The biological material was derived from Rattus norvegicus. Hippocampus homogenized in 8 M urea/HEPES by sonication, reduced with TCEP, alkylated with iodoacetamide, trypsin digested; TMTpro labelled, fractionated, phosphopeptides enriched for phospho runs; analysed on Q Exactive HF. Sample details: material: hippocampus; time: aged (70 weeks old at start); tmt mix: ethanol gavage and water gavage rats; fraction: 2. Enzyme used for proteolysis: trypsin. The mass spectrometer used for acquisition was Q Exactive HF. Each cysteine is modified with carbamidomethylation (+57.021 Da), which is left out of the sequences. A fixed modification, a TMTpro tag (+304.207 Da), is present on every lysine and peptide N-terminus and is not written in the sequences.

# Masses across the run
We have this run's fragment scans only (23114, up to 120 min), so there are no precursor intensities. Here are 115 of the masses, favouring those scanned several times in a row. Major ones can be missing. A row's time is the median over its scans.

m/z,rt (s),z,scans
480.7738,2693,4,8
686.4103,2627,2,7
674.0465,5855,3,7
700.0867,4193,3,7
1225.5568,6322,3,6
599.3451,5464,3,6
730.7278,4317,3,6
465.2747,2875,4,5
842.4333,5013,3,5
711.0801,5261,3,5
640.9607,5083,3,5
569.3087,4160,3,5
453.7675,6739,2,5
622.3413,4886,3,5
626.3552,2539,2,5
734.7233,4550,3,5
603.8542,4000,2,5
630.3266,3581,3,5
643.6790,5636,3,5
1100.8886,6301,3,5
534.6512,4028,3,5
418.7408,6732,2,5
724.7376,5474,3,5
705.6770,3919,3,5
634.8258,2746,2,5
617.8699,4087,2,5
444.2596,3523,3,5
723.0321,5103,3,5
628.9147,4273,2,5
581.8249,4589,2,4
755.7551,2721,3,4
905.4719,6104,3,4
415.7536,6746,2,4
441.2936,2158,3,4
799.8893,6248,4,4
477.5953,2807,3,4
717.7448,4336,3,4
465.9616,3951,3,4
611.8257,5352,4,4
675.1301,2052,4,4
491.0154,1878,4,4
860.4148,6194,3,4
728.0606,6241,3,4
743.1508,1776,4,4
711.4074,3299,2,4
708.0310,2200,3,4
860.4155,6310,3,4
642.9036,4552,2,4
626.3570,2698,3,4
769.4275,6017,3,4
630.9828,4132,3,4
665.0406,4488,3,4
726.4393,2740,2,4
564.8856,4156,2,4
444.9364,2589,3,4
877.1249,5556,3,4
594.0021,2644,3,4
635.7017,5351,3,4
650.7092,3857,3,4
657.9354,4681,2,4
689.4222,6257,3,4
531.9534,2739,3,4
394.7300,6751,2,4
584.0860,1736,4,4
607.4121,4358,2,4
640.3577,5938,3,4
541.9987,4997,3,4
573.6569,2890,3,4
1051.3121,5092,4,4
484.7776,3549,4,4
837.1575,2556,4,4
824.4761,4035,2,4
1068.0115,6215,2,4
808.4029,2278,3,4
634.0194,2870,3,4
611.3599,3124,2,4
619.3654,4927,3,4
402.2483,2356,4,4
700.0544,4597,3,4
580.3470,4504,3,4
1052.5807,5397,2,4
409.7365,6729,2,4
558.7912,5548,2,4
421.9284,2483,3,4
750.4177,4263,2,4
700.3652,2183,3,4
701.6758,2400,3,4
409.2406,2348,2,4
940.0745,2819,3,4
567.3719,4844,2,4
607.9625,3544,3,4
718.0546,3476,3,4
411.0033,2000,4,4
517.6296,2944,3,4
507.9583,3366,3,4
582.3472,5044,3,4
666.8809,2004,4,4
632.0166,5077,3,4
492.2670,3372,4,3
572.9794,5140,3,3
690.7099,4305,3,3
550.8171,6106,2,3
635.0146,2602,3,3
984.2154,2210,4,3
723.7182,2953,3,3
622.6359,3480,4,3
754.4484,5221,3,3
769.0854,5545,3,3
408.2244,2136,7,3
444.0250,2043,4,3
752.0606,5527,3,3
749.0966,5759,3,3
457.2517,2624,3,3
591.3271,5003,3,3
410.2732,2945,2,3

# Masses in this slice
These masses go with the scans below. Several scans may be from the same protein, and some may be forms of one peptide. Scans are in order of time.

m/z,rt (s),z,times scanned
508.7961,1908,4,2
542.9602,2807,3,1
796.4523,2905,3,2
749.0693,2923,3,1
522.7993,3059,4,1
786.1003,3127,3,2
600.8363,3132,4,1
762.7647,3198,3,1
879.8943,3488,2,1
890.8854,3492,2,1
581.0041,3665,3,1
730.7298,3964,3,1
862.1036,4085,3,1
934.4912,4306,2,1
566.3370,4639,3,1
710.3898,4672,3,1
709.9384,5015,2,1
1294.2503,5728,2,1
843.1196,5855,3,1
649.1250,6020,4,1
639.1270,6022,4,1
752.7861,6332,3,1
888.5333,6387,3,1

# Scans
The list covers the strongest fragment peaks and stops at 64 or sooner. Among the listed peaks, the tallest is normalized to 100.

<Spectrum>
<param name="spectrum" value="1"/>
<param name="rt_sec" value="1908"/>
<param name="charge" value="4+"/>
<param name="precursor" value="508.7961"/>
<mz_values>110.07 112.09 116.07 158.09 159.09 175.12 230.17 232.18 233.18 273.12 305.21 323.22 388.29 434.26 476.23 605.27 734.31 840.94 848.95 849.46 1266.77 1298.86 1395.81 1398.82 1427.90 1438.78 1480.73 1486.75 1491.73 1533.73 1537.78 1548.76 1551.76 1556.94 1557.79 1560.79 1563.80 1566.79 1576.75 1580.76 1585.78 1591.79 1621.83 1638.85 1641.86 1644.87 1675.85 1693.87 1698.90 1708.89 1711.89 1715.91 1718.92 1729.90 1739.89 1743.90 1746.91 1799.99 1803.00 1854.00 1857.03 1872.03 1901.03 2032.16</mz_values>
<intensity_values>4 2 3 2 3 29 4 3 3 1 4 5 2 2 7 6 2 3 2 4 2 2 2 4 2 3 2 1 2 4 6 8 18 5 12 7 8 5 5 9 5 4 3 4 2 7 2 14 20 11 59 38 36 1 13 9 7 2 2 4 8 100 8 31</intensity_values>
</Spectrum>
Interpreted peaks:
  175.12 y(1) +R
  476.23 y(3) +WD
  605.27 y(4) +E
  734.31 y(5) +E
  434.26 b(1) +E
  1298.86 b(3) +KK
  1427.90 b(4) +E
  1556.94 b(5) +E
  158.09 y(1)-NH3
  273.12 y(2)-NH3
  2032.16 precursor
  112.09 immonium R-NH3
  159.09 immonium W
  305.21 tag ion
Candidates, best first:
  EKKEEWDR | good, 90%

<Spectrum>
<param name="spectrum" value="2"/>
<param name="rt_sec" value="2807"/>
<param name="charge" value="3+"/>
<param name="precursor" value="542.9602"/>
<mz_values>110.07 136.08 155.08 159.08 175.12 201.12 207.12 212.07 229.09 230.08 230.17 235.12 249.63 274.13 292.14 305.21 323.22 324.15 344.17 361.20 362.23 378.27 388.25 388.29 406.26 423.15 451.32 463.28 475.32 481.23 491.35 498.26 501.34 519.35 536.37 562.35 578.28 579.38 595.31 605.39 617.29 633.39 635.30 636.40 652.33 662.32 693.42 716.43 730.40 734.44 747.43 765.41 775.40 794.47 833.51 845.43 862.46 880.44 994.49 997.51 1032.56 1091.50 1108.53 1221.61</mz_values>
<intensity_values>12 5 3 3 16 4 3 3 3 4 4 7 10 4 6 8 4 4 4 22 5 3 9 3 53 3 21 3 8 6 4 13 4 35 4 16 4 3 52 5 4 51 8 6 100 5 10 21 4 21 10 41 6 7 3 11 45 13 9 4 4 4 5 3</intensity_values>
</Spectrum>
Interpreted peaks:
  175.12 y(1) +R
  361.20 y(2) +W
  498.26 y(3) +H
  249.63 y(3)^2+
  595.31 y(4) +P
  652.33 y(5) +G
  765.41 y(6) +L
  880.44 y(7) +D
  994.49 y(8) +N
  1108.53 y(9) +N
  1221.61 y(10) +L
  406.26 b(1) +T
  519.35 b(2) +L
  633.39 b(3) +N
  747.43 b(4) +N
  862.46 b(5) +D
  1032.56 b(7) +LG
  344.17 y(2)-NH3
  481.23 y(3)-NH3
  578.28 y(4)-NH3
  635.30 y(5)-NH3
  1091.50 y(9)-NH3
  501.34 b(2)-H2O
  730.40 b(4)-NH3
  845.43 b(5)-NH3
  378.27 a(1)
  491.35 a(2)
  605.39 a(3)
  155.08 internal GP
  207.12 internal PH-CO
  229.09 internal NN
  230.08 internal ND
  235.12 internal PH
  292.14 internal GPH
  324.15 internal HW
  110.07 immonium H
  305.21 tag ion
Candidates, best first:
  TLNNDLGPHWR | firm, 99%
Probably co-isolated: GLSATVTGGQK (3+), giving y(1) 451.32, b(2) 475.32, b(3) 562.35, y(2) 579.38, y(3) 636.40, y(4) 693.42, b(5) 734.44, y(5) 794.47, b(6) 833.51

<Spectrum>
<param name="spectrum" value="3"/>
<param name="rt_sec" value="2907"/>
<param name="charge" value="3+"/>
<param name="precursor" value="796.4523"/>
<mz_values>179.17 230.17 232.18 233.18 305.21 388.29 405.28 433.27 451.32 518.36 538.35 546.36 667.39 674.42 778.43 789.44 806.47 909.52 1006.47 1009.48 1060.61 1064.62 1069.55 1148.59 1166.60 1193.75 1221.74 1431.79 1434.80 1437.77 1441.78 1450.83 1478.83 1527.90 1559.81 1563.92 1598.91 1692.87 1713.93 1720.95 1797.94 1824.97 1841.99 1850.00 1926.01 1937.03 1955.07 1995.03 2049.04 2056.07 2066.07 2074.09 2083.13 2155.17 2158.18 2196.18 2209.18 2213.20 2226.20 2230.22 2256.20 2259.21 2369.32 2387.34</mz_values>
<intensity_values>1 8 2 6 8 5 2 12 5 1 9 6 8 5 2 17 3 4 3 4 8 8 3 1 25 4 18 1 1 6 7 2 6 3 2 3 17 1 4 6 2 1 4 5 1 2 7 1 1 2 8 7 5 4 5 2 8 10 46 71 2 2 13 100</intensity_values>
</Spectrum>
Interpreted peaks:
  451.32 y(1) +K
  538.35 y(2) +S
  667.39 y(3) +E
  909.52 y(5) +LE
  1069.55 y(6) +C
  1166.60 y(7) +P
  1598.91 y(8) +K
  1713.93 y(9) +D
  1841.99 y(10) +Q
  1955.07 y(11) +L
  433.27 b(1) +Q
  546.36 b(2) +L
  674.42 b(3) +Q
  789.44 b(4) +D
  1221.74 b(5) +K
  1478.83 b(7) +PC
  1720.95 b(9) +LE
  1850.00 b(10) +E
  1937.03 b(11) +S
  778.43 y(4)-H2O
  1148.59 y(7)-H2O
  1824.97 y(10)-NH3
  405.28 a(1)
  518.36 a(2)
  1193.75 a(5)
  1450.83 a(7)
  2387.34 precursor
  305.21 tag ion
Candidates, best first:
  QLQDKPCLEESK | firm, 99%

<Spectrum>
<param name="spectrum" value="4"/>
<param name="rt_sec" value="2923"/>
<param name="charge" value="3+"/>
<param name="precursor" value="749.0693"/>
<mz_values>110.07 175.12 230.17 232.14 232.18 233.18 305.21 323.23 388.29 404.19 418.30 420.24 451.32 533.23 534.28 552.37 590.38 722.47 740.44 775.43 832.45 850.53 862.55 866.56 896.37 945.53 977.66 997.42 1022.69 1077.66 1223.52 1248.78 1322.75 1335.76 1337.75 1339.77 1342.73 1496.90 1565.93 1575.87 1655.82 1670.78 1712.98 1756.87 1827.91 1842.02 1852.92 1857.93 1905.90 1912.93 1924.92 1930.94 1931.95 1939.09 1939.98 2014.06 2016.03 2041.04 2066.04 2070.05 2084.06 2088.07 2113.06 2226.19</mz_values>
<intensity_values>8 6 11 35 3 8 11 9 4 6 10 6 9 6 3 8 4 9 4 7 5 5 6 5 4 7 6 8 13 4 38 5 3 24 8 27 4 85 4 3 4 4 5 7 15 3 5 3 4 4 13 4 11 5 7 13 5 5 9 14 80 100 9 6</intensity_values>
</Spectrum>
Interpreted peaks:
  175.12 y(1) +R
  232.14 y(2) +G
  404.19 y(4) +GD
  533.23 y(5) +E
  896.37 y(8) +SFE
  997.42 y(9) +T
  1223.52 y(11) +PE
  1655.82 y(12) +K
  1756.87 y(13) +T
  1827.91 y(14) +A
  418.30 b(1) +L
  590.38 b(3) +AT
  1022.69 b(4) +K
  1248.78 b(6) +PE
  1712.98 b(10)
  1842.02 b(11) +E
  2014.06 b(13) +GD
  1565.93 b(9)-H2O
  305.21 tag ion
Candidates, best first:
  LATKPETSFEEGDGR | firm, 99%

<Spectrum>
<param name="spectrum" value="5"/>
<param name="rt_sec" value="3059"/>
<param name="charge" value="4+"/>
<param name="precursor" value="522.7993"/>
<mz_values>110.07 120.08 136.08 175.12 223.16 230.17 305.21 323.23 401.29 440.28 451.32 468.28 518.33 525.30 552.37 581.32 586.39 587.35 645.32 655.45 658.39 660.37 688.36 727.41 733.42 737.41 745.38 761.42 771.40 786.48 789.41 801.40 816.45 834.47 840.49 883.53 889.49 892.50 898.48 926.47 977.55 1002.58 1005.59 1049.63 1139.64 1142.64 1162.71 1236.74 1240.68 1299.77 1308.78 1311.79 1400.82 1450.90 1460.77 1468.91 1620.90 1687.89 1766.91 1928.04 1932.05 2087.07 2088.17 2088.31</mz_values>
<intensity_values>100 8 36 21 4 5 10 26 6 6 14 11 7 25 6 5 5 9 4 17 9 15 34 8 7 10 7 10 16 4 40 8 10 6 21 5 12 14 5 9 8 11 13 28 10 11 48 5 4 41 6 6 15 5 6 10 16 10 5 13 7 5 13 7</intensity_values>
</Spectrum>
Interpreted peaks: none made
Candidates, best first: not identified

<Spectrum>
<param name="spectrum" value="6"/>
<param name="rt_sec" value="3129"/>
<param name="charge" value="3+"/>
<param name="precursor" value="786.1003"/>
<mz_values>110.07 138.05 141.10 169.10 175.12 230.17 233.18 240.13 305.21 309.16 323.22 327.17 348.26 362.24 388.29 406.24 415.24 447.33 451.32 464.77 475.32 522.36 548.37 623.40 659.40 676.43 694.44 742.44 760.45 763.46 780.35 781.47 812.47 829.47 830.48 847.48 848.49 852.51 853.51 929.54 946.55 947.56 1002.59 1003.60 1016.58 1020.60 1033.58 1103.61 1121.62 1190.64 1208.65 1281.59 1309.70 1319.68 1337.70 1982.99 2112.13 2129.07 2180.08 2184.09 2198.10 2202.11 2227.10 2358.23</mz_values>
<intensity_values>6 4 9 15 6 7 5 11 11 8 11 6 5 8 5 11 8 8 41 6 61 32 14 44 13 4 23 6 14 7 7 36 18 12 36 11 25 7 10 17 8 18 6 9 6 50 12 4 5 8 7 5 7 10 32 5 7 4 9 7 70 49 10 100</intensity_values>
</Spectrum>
Interpreted peaks:
  451.32 y(1) +K
  522.36 y(2) +A
  623.40 y(3) +T
  694.44 y(4) +A
  781.47 y(5) +S
  852.51 y(6) +A
  1020.60 y(8) +PA
  362.24 b(1) +G
  475.32 b(2) +I
  659.40 b(4) +PS
  760.45 b(5) +T
  847.48 b(6) +S
  946.55 b(7) +V
  1033.58 b(8) +S
  676.43 y(4)-H2O
  763.46 y(5)-H2O
  1002.59 y(8)-H2O
  742.44 b(5)-H2O
  829.47 b(6)-H2O
  447.33 a(2)
  240.13 internal PAA
  327.17 internal PAAS
  305.21 tag ion
Candidates, best first:
  GIPSTSVSSSEPAASATAK | firm, 99%

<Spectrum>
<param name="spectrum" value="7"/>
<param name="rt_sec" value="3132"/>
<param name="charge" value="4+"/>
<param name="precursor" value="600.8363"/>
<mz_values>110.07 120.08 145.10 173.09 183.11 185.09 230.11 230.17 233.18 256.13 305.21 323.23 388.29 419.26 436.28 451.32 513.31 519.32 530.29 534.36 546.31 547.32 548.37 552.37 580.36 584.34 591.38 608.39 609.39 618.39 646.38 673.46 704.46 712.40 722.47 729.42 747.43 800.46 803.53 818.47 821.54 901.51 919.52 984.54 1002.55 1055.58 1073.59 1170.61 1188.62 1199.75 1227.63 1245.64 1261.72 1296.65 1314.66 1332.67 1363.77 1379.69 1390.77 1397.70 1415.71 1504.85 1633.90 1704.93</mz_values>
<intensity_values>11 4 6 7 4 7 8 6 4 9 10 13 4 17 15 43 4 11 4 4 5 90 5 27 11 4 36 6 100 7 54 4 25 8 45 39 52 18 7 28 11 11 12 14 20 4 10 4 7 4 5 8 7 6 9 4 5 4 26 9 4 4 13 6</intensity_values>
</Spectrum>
Interpreted peaks:
  451.32 y(1) +K
  552.37 y(2) +T
  609.39 y(3) +G
  722.47 y(4) +I
  821.54 y(5) +V
  419.26 b(1) +N
  547.32 b(2) +Q
  646.38 b(3) +V
  747.43 b(4) +T
  818.47 b(5) +A
  919.52 b(6) +T
  534.36 y(2)-H2O
  591.38 y(3)-H2O
  704.46 y(4)-H2O
  803.53 y(5)-H2O
  530.29 b(2)-NH3
  729.42 b(4)-H2O
  800.46 b(5)-H2O
  901.51 b(6)-H2O
  1002.55 b(7)-H2O
  1073.59 b(8)-H2O
  1188.62 b(9)-H2O
  1245.64 b(10)-H2O
  1332.67 b(11)-H2O
  519.32 a(2)
  618.39 a(3)
  145.10 internal TA-CO
  173.09 internal TA
  230.11 internal TQ
  305.21 tag ion
Candidates, best first:
  NQVTATTADGSTQVIGTK | firm, 99%

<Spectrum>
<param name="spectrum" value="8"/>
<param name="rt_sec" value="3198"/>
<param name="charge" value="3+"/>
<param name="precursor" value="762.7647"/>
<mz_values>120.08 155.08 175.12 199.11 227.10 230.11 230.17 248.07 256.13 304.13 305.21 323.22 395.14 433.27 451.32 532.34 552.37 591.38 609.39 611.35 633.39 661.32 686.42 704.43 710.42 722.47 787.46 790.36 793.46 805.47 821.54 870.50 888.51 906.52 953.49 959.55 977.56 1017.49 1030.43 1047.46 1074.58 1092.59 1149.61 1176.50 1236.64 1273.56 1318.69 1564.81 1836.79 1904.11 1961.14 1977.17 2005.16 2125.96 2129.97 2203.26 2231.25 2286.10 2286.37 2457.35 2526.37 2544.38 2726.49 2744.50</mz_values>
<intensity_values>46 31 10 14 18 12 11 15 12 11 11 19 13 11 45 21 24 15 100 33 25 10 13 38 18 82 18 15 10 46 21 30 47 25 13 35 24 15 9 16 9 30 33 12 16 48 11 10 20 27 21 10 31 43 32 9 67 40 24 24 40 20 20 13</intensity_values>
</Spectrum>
Relative to scan 7, this peptide measures about 114.04 Da lighter. Shared peaks include that scan's y(1), y(2), y(3), y(4) and y(5). Moved by the same mass: that scan's b(2) to 433.27 (b(1) here), b(3) to 532.34 (b(2) here), b(4) to 633.39 (b(3) here), b(5) to 704.43 (b(4) here), b(6) to 805.47 (b(5) here).
Interpreted peaks:
  451.32 y(1) +K
  552.37 y(2) +T
  609.39 y(3) +G
  722.47 y(4) +I
  821.54 y(5) +V
  433.27 b(1) +Q
  532.34 b(2) +V
  633.39 b(3) +T
  704.43 b(4) +A
  805.47 b(5) +T
  906.52 b(6) +T
  977.56 b(7) +A
  1092.59 b(8) +D
  1149.61 b(9) +G
  1236.64 b(10) +S
  1564.81 b(13) +TQV
  591.38 y(3)-H2O
  686.42 b(4)-H2O
  787.46 b(5)-H2O
  888.51 b(6)-H2O
  959.55 b(7)-H2O
  1074.58 b(8)-H2O
  230.11 internal TQ
  305.21 tag ion
Candidates, best first:
  QVTATTADGSTQVIGTK | firm, 99%

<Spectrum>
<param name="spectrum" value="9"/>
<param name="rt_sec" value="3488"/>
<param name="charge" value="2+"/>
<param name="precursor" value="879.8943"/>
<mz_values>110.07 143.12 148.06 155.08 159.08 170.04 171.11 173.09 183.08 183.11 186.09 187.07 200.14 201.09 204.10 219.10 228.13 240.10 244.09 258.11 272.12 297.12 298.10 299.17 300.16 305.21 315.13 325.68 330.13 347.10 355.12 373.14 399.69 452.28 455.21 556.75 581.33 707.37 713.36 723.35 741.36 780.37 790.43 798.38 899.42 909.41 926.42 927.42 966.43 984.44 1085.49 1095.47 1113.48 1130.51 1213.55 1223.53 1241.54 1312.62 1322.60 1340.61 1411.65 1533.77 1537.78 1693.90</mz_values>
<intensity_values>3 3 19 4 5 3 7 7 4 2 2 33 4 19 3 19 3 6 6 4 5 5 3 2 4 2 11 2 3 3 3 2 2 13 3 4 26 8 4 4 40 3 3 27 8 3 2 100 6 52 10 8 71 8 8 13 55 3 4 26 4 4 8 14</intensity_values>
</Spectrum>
Interpreted peaks:
  148.06 y(1) +E
  219.10 y(2) +A
  452.28 b(1) +F
  581.33 b(2) +E
  741.36 b(3) +C
  798.38 b(4) +G
  927.42 b(5) +E
  984.44 b(6) +G
  1113.48 b(7) +E
  1241.54 b(8) +Q
  1340.61 b(9) +V
  1411.65 b(10) +A
  201.09 y(2)-H2O
  330.13 y(3)-H2O
  723.35 b(3)-H2O
  780.37 b(4)-H2O
  909.41 b(5)-H2O
  966.43 b(6)-H2O
  1095.47 b(7)-H2O
  1223.53 b(8)-H2O
  1322.60 b(9)-H2O
  713.36 a(3)
  899.42 a(5)
  1085.49 a(7)
  1213.55 a(8)
  1312.62 a(9)
  143.12 internal VA-CO
  159.08 internal GE-CO
  171.11 internal VA
  187.07 internal GE
  200.14 internal QV-CO
  228.13 internal QV
  240.10 internal EQ-H2O
  244.09 internal GEG
  258.11 internal EQ
  272.12 internal AEA
  297.12 internal GEQ-H2O
  299.17 internal QVA
  300.16 internal VAE
  315.13 internal GEQ
  347.10 internal ECG
  373.14 internal GEGE
  305.21 tag ion
Candidates, best first:
  FECGEGEQVAEAE | firm, 99%

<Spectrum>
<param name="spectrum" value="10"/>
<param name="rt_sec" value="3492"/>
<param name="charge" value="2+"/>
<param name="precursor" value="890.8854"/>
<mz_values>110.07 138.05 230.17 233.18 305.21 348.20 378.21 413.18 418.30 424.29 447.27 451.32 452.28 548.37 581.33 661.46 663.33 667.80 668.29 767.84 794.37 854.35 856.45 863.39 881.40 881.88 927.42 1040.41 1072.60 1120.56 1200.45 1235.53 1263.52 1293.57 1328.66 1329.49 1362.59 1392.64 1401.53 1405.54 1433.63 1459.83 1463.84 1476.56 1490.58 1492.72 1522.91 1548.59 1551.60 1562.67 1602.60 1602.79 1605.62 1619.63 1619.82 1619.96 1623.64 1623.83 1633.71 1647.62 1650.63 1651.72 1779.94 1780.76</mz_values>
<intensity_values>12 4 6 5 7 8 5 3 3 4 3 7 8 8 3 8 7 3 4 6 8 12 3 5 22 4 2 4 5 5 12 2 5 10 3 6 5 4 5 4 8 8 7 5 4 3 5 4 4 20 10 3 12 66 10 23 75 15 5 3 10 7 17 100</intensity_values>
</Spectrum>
Interpreted peaks: none made
Candidates, best first: unidentified

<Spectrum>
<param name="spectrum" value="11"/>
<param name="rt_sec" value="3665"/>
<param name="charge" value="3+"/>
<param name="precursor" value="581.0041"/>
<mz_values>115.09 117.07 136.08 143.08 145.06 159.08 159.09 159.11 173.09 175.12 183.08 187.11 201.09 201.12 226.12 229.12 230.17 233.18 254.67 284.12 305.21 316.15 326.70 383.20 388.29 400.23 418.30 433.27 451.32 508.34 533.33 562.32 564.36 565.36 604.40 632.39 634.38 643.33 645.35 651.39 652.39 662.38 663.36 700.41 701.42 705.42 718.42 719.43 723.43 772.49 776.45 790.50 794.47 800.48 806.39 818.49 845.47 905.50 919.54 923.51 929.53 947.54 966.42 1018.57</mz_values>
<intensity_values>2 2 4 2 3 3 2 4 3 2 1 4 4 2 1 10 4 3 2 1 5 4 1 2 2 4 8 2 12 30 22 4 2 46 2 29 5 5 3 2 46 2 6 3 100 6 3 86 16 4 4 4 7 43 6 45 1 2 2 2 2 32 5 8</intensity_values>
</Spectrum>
Interpreted peaks:
  451.32 y(1) +K
  508.34 y(2) +G
  254.67 y(2)^2+
  565.36 y(3) +G
  652.39 y(4) +S
  326.70 y(4)^2+
  723.43 y(5) +A
  794.47 y(6) +A
  923.51 y(7) +E
  418.30 b(1) +I
  533.33 b(2) +D
  632.39 b(3) +V
  719.43 b(4) +S
  818.49 b(5) +V
  947.54 b(6) +E
  1018.57 b(7) +A
  634.38 y(4)-H2O
  705.42 y(5)-H2O
  776.45 y(6)-H2O
  905.50 y(7)-H2O
  701.42 b(4)-H2O
  800.48 b(5)-H2O
  929.53 b(6)-H2O
  604.40 a(3)
  790.50 a(5)
  919.54 a(6)
  115.09 internal AA-CO
  117.07 internal SG-CO
  143.08 internal AA
  145.06 internal SG
  159.08 internal AS
  159.11 internal VS-CO
  173.09 internal EA-CO
  183.08 internal EA-H2O
  187.11 internal VS
  201.09 internal EA
  201.12 internal VE-CO
  229.12 internal VE
  316.15 internal SVE
  305.21 tag ion
Candidates, best first:
  IDVSVEAASGGK | firm, 99%
Probably co-isolated: GAETLCYGWPQR (3+), giving y(1) 175.12, y(3) 400.23, b(2) 433.27, b(3) 562.32, y(5) 643.33, b(4) 663.36, y(6) 806.39, y(7) 966.42

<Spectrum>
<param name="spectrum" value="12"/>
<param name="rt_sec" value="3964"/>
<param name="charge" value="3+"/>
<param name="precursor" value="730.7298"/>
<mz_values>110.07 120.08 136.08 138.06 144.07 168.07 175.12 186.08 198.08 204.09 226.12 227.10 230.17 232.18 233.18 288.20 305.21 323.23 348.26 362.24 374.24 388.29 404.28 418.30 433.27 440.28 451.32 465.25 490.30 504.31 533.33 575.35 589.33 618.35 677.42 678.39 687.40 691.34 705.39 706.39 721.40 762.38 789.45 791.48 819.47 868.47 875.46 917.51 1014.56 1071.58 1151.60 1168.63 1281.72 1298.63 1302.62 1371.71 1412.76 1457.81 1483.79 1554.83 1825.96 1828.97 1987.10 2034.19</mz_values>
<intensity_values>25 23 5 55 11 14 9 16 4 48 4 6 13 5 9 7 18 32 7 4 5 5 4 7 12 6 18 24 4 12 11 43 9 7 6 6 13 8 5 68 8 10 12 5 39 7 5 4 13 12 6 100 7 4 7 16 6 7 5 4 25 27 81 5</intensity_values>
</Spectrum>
Interpreted peaks:
  175.12 y(1) +R
  288.20 y(2) +I
  589.33 y(5) +ATE
  789.45 y(7) +TV
  917.51 y(8) +Q
  1014.56 y(9) +P
  1071.58 y(10) +G
  1168.63 y(11) +P
  1281.72 y(12) +I
  1412.76 y(13) +M
  1483.79 y(14) +A
  1554.83 y(15) +A
  362.24 b(1) +G
  433.27 b(2) +A
  504.31 b(3) +A
  575.35 b(4) +A
  706.39 b(5) +M
  819.47 b(6) +I
  1151.60 y(11)-NH3
  678.39 a(5)
  791.48 a(6)
  138.06 HexNAc fragment
  144.07 HexNAc fragment
  168.07 HexNAc-2H2O
  186.08 HexNAc-H2O
  204.09 HexNAc
  1987.10 Y0
  226.12 internal PQ
  305.21 tag ion
Candidates, best first:
  GAAAMIPGPQTVATEIR with O-linked sugar of composition HexNAc1 (+203.079 Da) (unlocalised) | good, 90%

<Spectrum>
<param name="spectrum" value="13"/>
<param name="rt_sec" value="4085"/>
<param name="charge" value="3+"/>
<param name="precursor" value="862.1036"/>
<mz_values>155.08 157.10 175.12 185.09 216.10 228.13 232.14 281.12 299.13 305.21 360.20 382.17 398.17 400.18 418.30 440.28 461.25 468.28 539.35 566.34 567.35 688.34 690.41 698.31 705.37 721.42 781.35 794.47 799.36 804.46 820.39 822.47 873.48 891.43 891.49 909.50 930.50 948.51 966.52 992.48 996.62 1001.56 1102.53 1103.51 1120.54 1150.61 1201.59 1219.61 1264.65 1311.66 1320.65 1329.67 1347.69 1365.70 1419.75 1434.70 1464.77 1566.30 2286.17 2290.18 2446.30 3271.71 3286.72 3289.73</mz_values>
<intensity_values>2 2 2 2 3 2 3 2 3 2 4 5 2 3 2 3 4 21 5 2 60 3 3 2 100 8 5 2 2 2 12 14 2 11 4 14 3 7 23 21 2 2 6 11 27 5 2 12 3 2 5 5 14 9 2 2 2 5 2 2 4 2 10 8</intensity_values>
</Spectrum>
Interpreted peaks:
  175.12 y(1) +R
  232.14 y(2) +G
  360.20 y(4) +GA
  461.25 y(5) +T
  705.37 y(7) +PF
  820.39 y(8) +D
  891.43 y(9) +A
  992.48 y(10) +T
  1120.54 y(11) +Q
  1219.61 y(12) +V
  1320.65 y(13) +T
  1434.70 y(14) +N
  468.28 b(1) +Y
  567.35 b(2) +V
  721.42 b(4) +PG
  822.47 b(5) +T
  909.50 b(6) +S
  966.52 b(7) +G
  1150.61 b(9) +PS
  1264.65 b(10) +N
  1365.70 b(11) +T
  1464.77 b(12) +V
  688.34 y(7)-NH3
  1102.53 y(11)-H2O
  1103.51 y(11)-NH3
  1201.59 y(12)-H2O
  804.46 b(5)-H2O
  891.49 b(6)-H2O
  948.51 b(7)-H2O
  1347.69 b(11)-H2O
  440.28 a(1)
  539.35 a(2)
  794.47 a(5)
  155.08 internal PG
  157.10 internal PS-CO
  185.09 internal PS
  216.10 internal NT
  228.13 internal VQ
  281.12 internal PSN-H2O
  299.13 internal PSN
  400.18 internal PSNT
  305.21 tag ion
Candidates, best first:
  YVPGTSGPSNTVQTADPFTGAGR | firm, 99%

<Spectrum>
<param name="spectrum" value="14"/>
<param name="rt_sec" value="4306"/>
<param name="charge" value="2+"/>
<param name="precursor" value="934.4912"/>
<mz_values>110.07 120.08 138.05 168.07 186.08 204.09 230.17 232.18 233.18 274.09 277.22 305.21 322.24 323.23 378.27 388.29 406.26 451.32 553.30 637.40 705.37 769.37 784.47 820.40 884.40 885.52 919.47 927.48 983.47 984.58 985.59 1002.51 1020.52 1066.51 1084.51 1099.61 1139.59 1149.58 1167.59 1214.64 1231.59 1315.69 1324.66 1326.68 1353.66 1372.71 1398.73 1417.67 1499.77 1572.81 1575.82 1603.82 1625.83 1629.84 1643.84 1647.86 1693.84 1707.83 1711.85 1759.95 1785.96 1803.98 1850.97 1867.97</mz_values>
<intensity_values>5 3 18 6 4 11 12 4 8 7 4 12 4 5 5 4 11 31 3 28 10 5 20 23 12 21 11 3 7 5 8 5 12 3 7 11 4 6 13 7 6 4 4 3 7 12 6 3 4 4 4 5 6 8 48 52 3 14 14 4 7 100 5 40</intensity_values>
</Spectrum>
Interpreted peaks:
  451.32 y(1) +K
  637.40 y(2) +W
  784.47 y(3) +F
  406.26 b(1) +T
  1084.51 b(7)
  1231.59 b(8) +F
  1417.67 b(9) +W
  1398.73 y(9)-CH4SO
  1020.52 b(7)-CH4SO
  1066.51 b(7)-H2O
  1167.59 b(8)-CH4SO
  1353.66 b(9)-CH4SO
  378.27 a(1)
  1867.97 precursor
  120.08 immonium F
  305.21 tag ion
Candidates, best first:
  TLSSM[+15.9949]EDFWK | good, 90%

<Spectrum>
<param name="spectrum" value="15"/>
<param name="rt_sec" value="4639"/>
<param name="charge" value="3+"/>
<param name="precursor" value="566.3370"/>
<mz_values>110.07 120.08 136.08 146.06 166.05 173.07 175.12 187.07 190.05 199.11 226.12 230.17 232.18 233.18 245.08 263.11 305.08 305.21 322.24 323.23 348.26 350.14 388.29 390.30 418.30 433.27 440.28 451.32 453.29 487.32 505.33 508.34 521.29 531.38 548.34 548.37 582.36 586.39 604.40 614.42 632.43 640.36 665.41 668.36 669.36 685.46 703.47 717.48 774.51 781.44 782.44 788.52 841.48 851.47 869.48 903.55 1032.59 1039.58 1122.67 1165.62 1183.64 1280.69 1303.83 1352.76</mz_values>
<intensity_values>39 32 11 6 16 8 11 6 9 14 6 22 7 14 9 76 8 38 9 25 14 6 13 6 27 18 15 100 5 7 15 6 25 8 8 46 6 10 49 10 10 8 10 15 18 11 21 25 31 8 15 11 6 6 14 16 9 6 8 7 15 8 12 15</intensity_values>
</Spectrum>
Interpreted peaks:
  451.32 y(1) +K
  665.41 y(3) +VD
  640.36 y(9)^2+
  418.30 b(1) +L
  505.33 b(2) +S
  604.40 b(3) +V
  717.48 b(4) +L
  788.52 b(5) +A
  903.55 b(6) +D
  1032.59 b(7) +E
  548.34 y(2)-H2O
  487.32 b(2)-H2O
  586.39 b(3)-H2O
  390.30 a(1)
  305.21 tag ion
Candidates, best first:
  LSVLADEVDK | firm, 99%

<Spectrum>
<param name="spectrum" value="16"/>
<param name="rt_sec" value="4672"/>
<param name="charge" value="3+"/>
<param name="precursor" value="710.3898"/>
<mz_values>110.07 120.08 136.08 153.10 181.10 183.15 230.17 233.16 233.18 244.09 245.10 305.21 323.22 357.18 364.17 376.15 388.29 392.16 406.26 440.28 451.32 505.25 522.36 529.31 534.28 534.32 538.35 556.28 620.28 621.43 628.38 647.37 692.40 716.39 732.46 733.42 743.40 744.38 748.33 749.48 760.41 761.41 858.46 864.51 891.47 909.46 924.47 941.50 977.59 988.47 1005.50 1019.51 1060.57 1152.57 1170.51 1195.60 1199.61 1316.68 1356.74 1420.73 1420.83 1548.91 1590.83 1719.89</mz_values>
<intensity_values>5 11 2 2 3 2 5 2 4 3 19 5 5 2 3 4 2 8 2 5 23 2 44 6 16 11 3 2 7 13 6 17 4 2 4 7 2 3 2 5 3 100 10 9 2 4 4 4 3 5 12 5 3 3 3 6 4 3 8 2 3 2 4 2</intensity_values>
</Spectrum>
Interpreted peaks:
  451.32 y(1) +K
  522.36 y(2) +A
  621.43 y(3) +V
  749.48 y(4) +Q
  864.51 y(5) +D
  977.59 y(6) +L
  534.28 b(2) +ND
  647.37 b(3) +L
  761.41 b(4) +N
  858.46 b(5) +P
  1005.50 b(6) +M[+15.9949]
  1152.57 b(7) +F
  732.46 y(4)-NH3
  743.40 b(4)-H2O
  744.38 b(4)-NH3
  941.50 b(6)-CH4SO
  988.47 b(6)-NH3
  1316.68 b(9)-CH4SO
  733.42 a(4)
  244.09 internal DQ
  245.10 internal PM[+15.9949]
  357.18 internal LDQ
  392.16 internal PM[+15.9949]F
  505.25 internal PM[+15.9949]FL
  620.28 internal PM[+15.9949]FLD
  748.33 internal PM[+15.9949]FLDQ
  120.08 immonium F
  305.21 tag ion
Candidates, best first:
  NDLNPM[+15.9949]FLDQVAK | firm, 99%

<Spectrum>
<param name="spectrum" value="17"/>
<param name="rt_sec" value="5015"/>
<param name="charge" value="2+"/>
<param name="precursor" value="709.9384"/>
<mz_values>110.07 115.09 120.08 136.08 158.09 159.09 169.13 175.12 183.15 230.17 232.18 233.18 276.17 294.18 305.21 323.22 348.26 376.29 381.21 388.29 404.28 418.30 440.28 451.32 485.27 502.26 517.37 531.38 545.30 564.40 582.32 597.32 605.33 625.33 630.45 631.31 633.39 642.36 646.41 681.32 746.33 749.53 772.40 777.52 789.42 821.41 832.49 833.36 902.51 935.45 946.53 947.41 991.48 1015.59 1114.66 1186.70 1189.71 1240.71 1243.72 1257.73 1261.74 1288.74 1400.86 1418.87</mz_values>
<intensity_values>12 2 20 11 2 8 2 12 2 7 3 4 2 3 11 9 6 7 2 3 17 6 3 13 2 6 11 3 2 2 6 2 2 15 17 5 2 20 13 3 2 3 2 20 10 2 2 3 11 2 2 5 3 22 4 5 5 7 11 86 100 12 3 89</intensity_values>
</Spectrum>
Interpreted peaks:
  175.12 y(1) +R
  545.30 y(5)
  642.36 y(6) +P
  789.42 y(7) +F
  902.51 y(8) +L
  1015.59 y(9) +L
  404.28 b(1) +V
  517.37 b(2) +L
  630.45 b(3) +L
  777.52 b(4) +F
  158.09 y(1)-NH3
  625.33 y(6)-NH3
  772.40 y(7)-NH3
  376.29 a(1)
  749.53 a(4)
  1418.87 precursor
  294.18 internal PPV
  381.21 internal PPVS
  120.08 immonium F
  305.21 tag ion
Candidates, best first:
  VLLFPPVSSR | firm, 99%

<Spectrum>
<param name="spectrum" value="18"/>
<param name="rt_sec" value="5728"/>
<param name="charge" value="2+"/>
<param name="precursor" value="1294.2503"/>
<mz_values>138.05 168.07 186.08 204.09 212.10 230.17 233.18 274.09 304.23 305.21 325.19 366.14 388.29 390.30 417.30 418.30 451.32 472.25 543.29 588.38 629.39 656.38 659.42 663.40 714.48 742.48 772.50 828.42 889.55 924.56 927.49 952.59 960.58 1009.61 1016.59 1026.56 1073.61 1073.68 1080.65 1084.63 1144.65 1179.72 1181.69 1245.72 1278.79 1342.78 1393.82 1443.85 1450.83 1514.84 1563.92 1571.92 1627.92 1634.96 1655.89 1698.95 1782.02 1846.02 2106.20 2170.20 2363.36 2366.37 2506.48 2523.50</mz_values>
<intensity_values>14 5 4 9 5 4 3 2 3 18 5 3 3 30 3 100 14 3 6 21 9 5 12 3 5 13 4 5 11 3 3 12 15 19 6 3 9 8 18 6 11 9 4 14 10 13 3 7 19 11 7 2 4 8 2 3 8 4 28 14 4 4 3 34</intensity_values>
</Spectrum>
Interpreted peaks:
  451.32 y(1) +K
  588.38 y(2) +H
  659.42 y(3) +A
  772.50 y(4) +L
  1016.59 y(6) +PM[+15.9949]
  1073.61 y(7) +G
  1144.65 y(8) +A
  1342.78 y(10) +VV
  1514.84 y(12) +GD
  1627.92 y(13) +I
  1698.95 y(14) +A
  1846.02 y(15) +F
  2170.20 y(18) +PNI
  418.30 b(1) +I
  629.39 b(3) +PN
  742.48 b(4) +I
  889.55 b(5) +F
  960.58 b(6) +A
  1073.68 b(7) +I
  1245.72 b(9) +GD
  1443.85 b(11) +VV
  1571.92 b(13) +AG
  952.59 y(6)-CH4SO
  1009.61 y(7)-CH4SO
  1080.65 y(8)-CH4SO
  1179.72 y(9)-CH4SO
  1278.79 y(10)-CH4SO
  1393.82 y(11)-CH4SO
  1450.83 y(12)-CH4SO
  1563.92 y(13)-CH4SO
  1634.96 y(14)-CH4SO
  1782.02 y(15)-CH4SO
  2106.20 y(18)-CH4SO
  390.30 a(1)
  714.48 a(4)
  212.10 internal PN
  325.19 internal PNI
  472.25 internal PNIF
  543.29 internal PNIFA
  656.38 internal PNIFAI
  305.21 tag ion
Candidates, best first:
  IPNIFAIGDVVAGPM[+15.9949]LAHK | firm, 99%

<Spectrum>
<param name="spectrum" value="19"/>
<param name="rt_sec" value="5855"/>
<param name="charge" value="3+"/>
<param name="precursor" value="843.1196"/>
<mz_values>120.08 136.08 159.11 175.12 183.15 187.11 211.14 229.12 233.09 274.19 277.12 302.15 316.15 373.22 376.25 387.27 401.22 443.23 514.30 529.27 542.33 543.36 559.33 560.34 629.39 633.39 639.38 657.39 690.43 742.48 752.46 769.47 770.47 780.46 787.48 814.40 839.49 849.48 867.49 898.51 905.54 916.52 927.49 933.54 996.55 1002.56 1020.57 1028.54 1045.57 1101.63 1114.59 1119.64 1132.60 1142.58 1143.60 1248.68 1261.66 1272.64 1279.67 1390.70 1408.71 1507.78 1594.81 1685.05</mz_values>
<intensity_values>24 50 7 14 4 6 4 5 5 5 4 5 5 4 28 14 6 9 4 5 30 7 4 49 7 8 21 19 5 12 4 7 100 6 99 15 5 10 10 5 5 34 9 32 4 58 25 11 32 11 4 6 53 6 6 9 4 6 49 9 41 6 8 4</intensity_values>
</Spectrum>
Interpreted peaks:
  175.12 y(1) +R
  274.19 y(2) +V
  387.27 y(3) +I
  543.36 y(5) +GV
  690.43 y(6) +F
  787.48 y(7) +P
  916.52 y(8) +E
  1045.57 y(9) +E
  1132.60 y(10) +S
  1279.67 y(11) +F
  1408.71 y(12) +E
  1507.78 y(13) +V
  1594.81 y(14) +S
  376.25 b(1) +A
  560.34 b(3) +PS
  657.39 b(4) +P
  770.47 b(5) +L
  933.54 b(6) +Y
  1020.57 b(7) +S
  1119.64 b(8) +V
  1248.68 b(9) +E
  898.51 y(8)-H2O
  1028.54 y(9)-NH3
  1114.59 y(10)-H2O
  1261.66 y(11)-H2O
  1390.70 y(12)-H2O
  542.33 b(3)-H2O
  639.38 b(4)-H2O
  752.46 b(5)-H2O
  1002.56 b(7)-H2O
  1101.63 b(8)-H2O
  629.39 a(4)
  742.48 a(5)
  905.54 a(6)
  159.11 internal SV-CO
  183.15 internal PL-CO
  187.11 internal SV
  211.14 internal PL
  229.12 internal VE
  277.12 internal EF
  302.15 internal PFG
  316.15 internal SVE
  401.22 internal PFGV
  514.30 internal PFGVI
  120.08 immonium F
  136.08 immonium Y
Candidates, best first:
  APSPLYSVEFSEEPFGVIVR | firm, 99%

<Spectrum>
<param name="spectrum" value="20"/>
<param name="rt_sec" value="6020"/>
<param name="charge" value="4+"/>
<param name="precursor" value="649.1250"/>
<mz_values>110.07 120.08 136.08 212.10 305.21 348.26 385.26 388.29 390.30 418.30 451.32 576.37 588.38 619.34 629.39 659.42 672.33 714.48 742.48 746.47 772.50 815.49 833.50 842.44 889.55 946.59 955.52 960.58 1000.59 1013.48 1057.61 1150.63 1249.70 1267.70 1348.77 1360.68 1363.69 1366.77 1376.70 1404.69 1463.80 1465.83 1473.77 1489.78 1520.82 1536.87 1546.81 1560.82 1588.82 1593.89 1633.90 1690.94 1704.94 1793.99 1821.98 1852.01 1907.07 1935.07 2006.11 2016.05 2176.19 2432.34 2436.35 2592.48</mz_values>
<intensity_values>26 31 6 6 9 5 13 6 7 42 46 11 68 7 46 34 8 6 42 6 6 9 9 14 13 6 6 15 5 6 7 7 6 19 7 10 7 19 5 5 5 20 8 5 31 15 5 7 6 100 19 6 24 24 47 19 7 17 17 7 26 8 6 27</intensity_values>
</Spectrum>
Compared with scan 18, this peptide measures about 5.98 Da heavier. Recurring here: scan 18's b(3), b(4), b(5), b(6), y(1), y(2), y(3) and y(4). Shifted by that mass: scan 18's y(12) to 1520.82, y(13) to 1633.90, y(14) to 1704.94, y(15) to 1852.01, y(18) to 2176.19.
Interpreted peaks:
  451.32 y(1) +K
  588.38 y(2) +H
  659.42 y(3) +A
  772.50 y(4) +L
  1000.59 y(6) +PM
  1057.61 y(7) +G
  1463.80 y(11)
  1520.82 y(12) +G
  1633.90 y(13) +I
  1704.94 y(14) +A
  1852.01 y(15) +F
  2176.19 y(18) +PNI
  418.30 b(1) +I
  629.39 b(3) +PN
  742.48 b(4) +I
  889.55 b(5) +F
  960.58 b(6) +A
  1267.70 b(9) +IGD[+21.9819]
  1366.77 b(10) +V
  1465.83 b(11) +V
  1536.87 b(12) +A
  1593.89 b(13) +G
  1690.94 b(14) +P
  1821.98 b(15) +M
  1935.07 b(16) +L
  2006.11 b(17) +A
  390.30 a(1)
  714.48 a(4)
  1793.99 a(15)
  1907.07 a(16)
  212.10 internal PN
  110.07 immonium H
  120.08 immonium F
  305.21 tag ion
Candidates, best first:
  IPNIFAIGDVVAGPMLAHK and a sodium ion in place of a proton (+21.982 Da), position not fixed by the fragments | good, 90%

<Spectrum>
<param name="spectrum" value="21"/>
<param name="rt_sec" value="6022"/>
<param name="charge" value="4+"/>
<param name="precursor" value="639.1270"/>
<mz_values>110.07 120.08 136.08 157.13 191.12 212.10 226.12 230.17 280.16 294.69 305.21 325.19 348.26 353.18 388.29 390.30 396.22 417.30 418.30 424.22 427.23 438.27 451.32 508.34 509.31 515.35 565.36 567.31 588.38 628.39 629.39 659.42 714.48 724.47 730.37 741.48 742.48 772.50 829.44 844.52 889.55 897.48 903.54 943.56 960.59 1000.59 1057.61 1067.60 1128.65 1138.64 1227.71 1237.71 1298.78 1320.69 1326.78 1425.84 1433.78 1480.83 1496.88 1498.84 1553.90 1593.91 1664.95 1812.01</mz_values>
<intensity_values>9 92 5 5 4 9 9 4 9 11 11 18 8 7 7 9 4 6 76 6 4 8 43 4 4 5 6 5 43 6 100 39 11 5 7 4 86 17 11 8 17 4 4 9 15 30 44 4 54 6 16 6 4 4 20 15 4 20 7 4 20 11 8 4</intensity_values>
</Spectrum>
Relative to scan 18, this peptide measures about 34.01 Da lighter. Shared peaks include scan 18's b(3), b(4), b(5), b(6), y(1), y(2), y(3) and y(4). Shifted by that mass: scan 18's y(12) to 1480.83, y(13) to 1593.91, y(14) to 1664.95, y(15) to 1812.01.
Interpreted peaks:
  451.32 y(1) +K
  588.38 y(2) +H
  294.69 y(2)^2+
  659.42 y(3) +A
  772.50 y(4) +L
  903.54 y(5) +M
  1000.59 y(6) +P
  1057.61 y(7) +G
  1128.65 y(8) +A
  1480.83 y(12)
  1593.91 y(13) +I
  1664.95 y(14) +A
  1812.01 y(15) +F
  418.30 b(1) +I
  515.35 b(2) +P
  629.39 b(3) +N
  742.48 b(4) +I
  889.55 b(5) +F
  960.59 b(6) +A
  1227.71 b(9) +IGD[-18.0106]
  1326.78 b(10) +V
  1425.84 b(11) +V
  1496.88 b(12) +A
  1553.90 b(13) +G
  724.47 b(4)-H2O
  943.56 b(6)-NH3
  390.30 a(1)
  714.48 a(4)
  1298.78 a(10)
  212.10 internal PN
  226.12 internal AGP
  325.19 internal PNI
  353.18 internal GD[-18.0106]VV
  110.07 immonium H
  120.08 immonium F
  305.21 tag ion
Candidates, best first:
  IPNIFAIGD[-18.0106]VVAGPMLAHK | fair, 65%
  anything else | speculative, 35%

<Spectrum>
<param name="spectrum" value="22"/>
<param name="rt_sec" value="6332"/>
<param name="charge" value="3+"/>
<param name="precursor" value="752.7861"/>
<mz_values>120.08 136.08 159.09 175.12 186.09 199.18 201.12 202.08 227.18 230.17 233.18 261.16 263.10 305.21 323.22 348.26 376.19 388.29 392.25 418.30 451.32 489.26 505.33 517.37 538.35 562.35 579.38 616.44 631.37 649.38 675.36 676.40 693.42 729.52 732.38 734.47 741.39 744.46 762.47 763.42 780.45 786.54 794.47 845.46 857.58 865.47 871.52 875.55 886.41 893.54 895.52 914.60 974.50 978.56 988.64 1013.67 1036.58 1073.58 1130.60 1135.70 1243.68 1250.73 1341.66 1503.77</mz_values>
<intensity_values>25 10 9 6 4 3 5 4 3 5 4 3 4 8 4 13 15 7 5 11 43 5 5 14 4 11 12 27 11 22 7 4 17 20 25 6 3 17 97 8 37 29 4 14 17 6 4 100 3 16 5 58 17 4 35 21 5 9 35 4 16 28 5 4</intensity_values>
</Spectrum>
Interpreted peaks:
  175.12 y(1) +R
  489.26 y(3) +WQ
  675.36 y(5) +SV
  732.38 y(6) +G
  845.46 y(7) +L
  974.50 y(8) +E
  1073.58 y(9) +V
  1130.60 y(10) +G
  1243.68 y(11) +I
  418.30 b(1) +L
  517.37 b(2) +V
  616.44 b(3) +V
  729.52 b(4) +I
  786.54 b(5) +G
  857.58 b(6) +A
  914.60 b(7) +G
  1013.67 b(8) +V
  186.09 internal GAG
  159.09 immonium W
  305.21 tag ion
Candidates, best first:
  LVVIGAGVIGVELGSVWQR | firm, 99%

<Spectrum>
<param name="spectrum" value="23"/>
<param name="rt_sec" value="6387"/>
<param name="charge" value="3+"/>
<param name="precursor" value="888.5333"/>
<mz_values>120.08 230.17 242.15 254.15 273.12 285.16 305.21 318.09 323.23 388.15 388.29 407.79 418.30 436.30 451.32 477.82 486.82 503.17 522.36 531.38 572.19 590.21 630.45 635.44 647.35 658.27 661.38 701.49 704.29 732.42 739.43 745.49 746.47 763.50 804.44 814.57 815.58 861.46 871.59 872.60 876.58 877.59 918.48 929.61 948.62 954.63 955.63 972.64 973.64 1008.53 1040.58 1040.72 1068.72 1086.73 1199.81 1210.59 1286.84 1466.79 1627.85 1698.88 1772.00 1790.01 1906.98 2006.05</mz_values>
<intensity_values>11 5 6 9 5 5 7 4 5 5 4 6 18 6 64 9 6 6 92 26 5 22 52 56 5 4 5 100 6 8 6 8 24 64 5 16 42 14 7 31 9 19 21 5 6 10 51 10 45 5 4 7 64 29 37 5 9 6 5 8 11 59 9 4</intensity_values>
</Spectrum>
Interpreted peaks:
  451.32 y(1) +K
  522.36 y(2) +A
  635.44 y(3) +L
  763.50 y(4) +Q
  876.58 y(5) +I
  418.30 b(1) +L
  531.38 b(2) +L
  630.45 b(3) +V
  701.49 b(4) +A
  814.57 b(5) +L
  871.59 b(6) +G
  972.64 b(7) +T
  745.49 y(4)-H2O
  746.47 y(4)-NH3
  954.63 b(7)-H2O
  242.15 internal IQ
  273.12 internal SNA
  318.09 internal SDD
  388.15 internal DSNA
  305.21 tag ion
Candidates, best first:
  LLVALGTLISDDSNAIQLAK | firm, 99%

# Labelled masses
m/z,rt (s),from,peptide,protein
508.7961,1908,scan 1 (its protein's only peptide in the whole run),EKKEEWDR,Ssrp1 (rests on one peptide)
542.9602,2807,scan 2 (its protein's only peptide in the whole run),TLNNDLGPHWR,Coq8a (rests on one peptide)
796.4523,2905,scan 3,QLQDKPCLEESK,Pnpla8
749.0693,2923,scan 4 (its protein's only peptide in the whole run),LATKPETSFEEGDGR,Ppfibp1 (rests on one peptide)
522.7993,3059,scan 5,unlabelled,-
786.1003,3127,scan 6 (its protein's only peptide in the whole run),GIPSTSVSSSEPAASATAK,Phactr4 (rests on one peptide)
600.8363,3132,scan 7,NQVTATTADGSTQVIGTK,Dld
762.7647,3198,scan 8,QVTATTADGSTQVIGTK,Dld
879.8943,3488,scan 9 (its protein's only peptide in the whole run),FECGEGEQVAEAE,Tsfm (rests on one peptide)
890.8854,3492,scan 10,unlabelled,-
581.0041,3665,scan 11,IDVSVEAASGGK,Dld
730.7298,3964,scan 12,"GAAAMIPGPQTVATEIR and O-linked sugar of composition HexNAc1 (+203.079 Da), position not fixed by the fragments",Epb41l1
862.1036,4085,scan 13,YVPGTSGPSNTVQTADPFTGAGR,Plaa
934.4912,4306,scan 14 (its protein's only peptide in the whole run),TLSSM[+15.9949]EDFWK,Pkd2 (rests on one peptide)
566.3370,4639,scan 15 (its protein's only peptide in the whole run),LSVLADEVDK,Mtmr10 (rests on one peptide)
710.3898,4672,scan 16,NDLNPM[+15.9949]FLDQVAK,Plaa
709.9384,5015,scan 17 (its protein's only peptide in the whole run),VLLFPPVSSR,R3hcc1 (rests on one peptide)
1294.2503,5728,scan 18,IPNIFAIGDVVAGPM[+15.9949]LAHK,Dld
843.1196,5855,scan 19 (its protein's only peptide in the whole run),APSPLYSVEFSEEPFGVIVR,Gaa (rests on one peptide)
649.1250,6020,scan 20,"IPNIFAIGDVVAGPMLAHK plus a sodium ion in place of a proton (+21.982 Da), site not determined",Dld
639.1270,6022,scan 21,IPNIFAIGD[-18.0106]VVAGPMLAHK (uncertain),"Dld, if the peptide is right"
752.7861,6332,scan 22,LVVIGAGVIGVELGSVWQR,Dld
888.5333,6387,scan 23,LLVALGTLISDDSNAIQLAK,Plaa

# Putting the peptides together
- Scans 7, 8, 11, 18, 20 and 22: 5 peptides of Dihydrolipoyl dehydrogenase, mitochondrial (Dld, Q6P6R2). These scans cover residues 160-177, 216-234, 289-300 and 347-365 of its 509 residues. Scan 21 may belong here too.
- Scans 13, 16 and 23: 3 peptides of Phospholipase A-2-activating protein (Plaa, P54319). These scans cover residues 437-449, 477-499 and 745-764 of its 795 residues.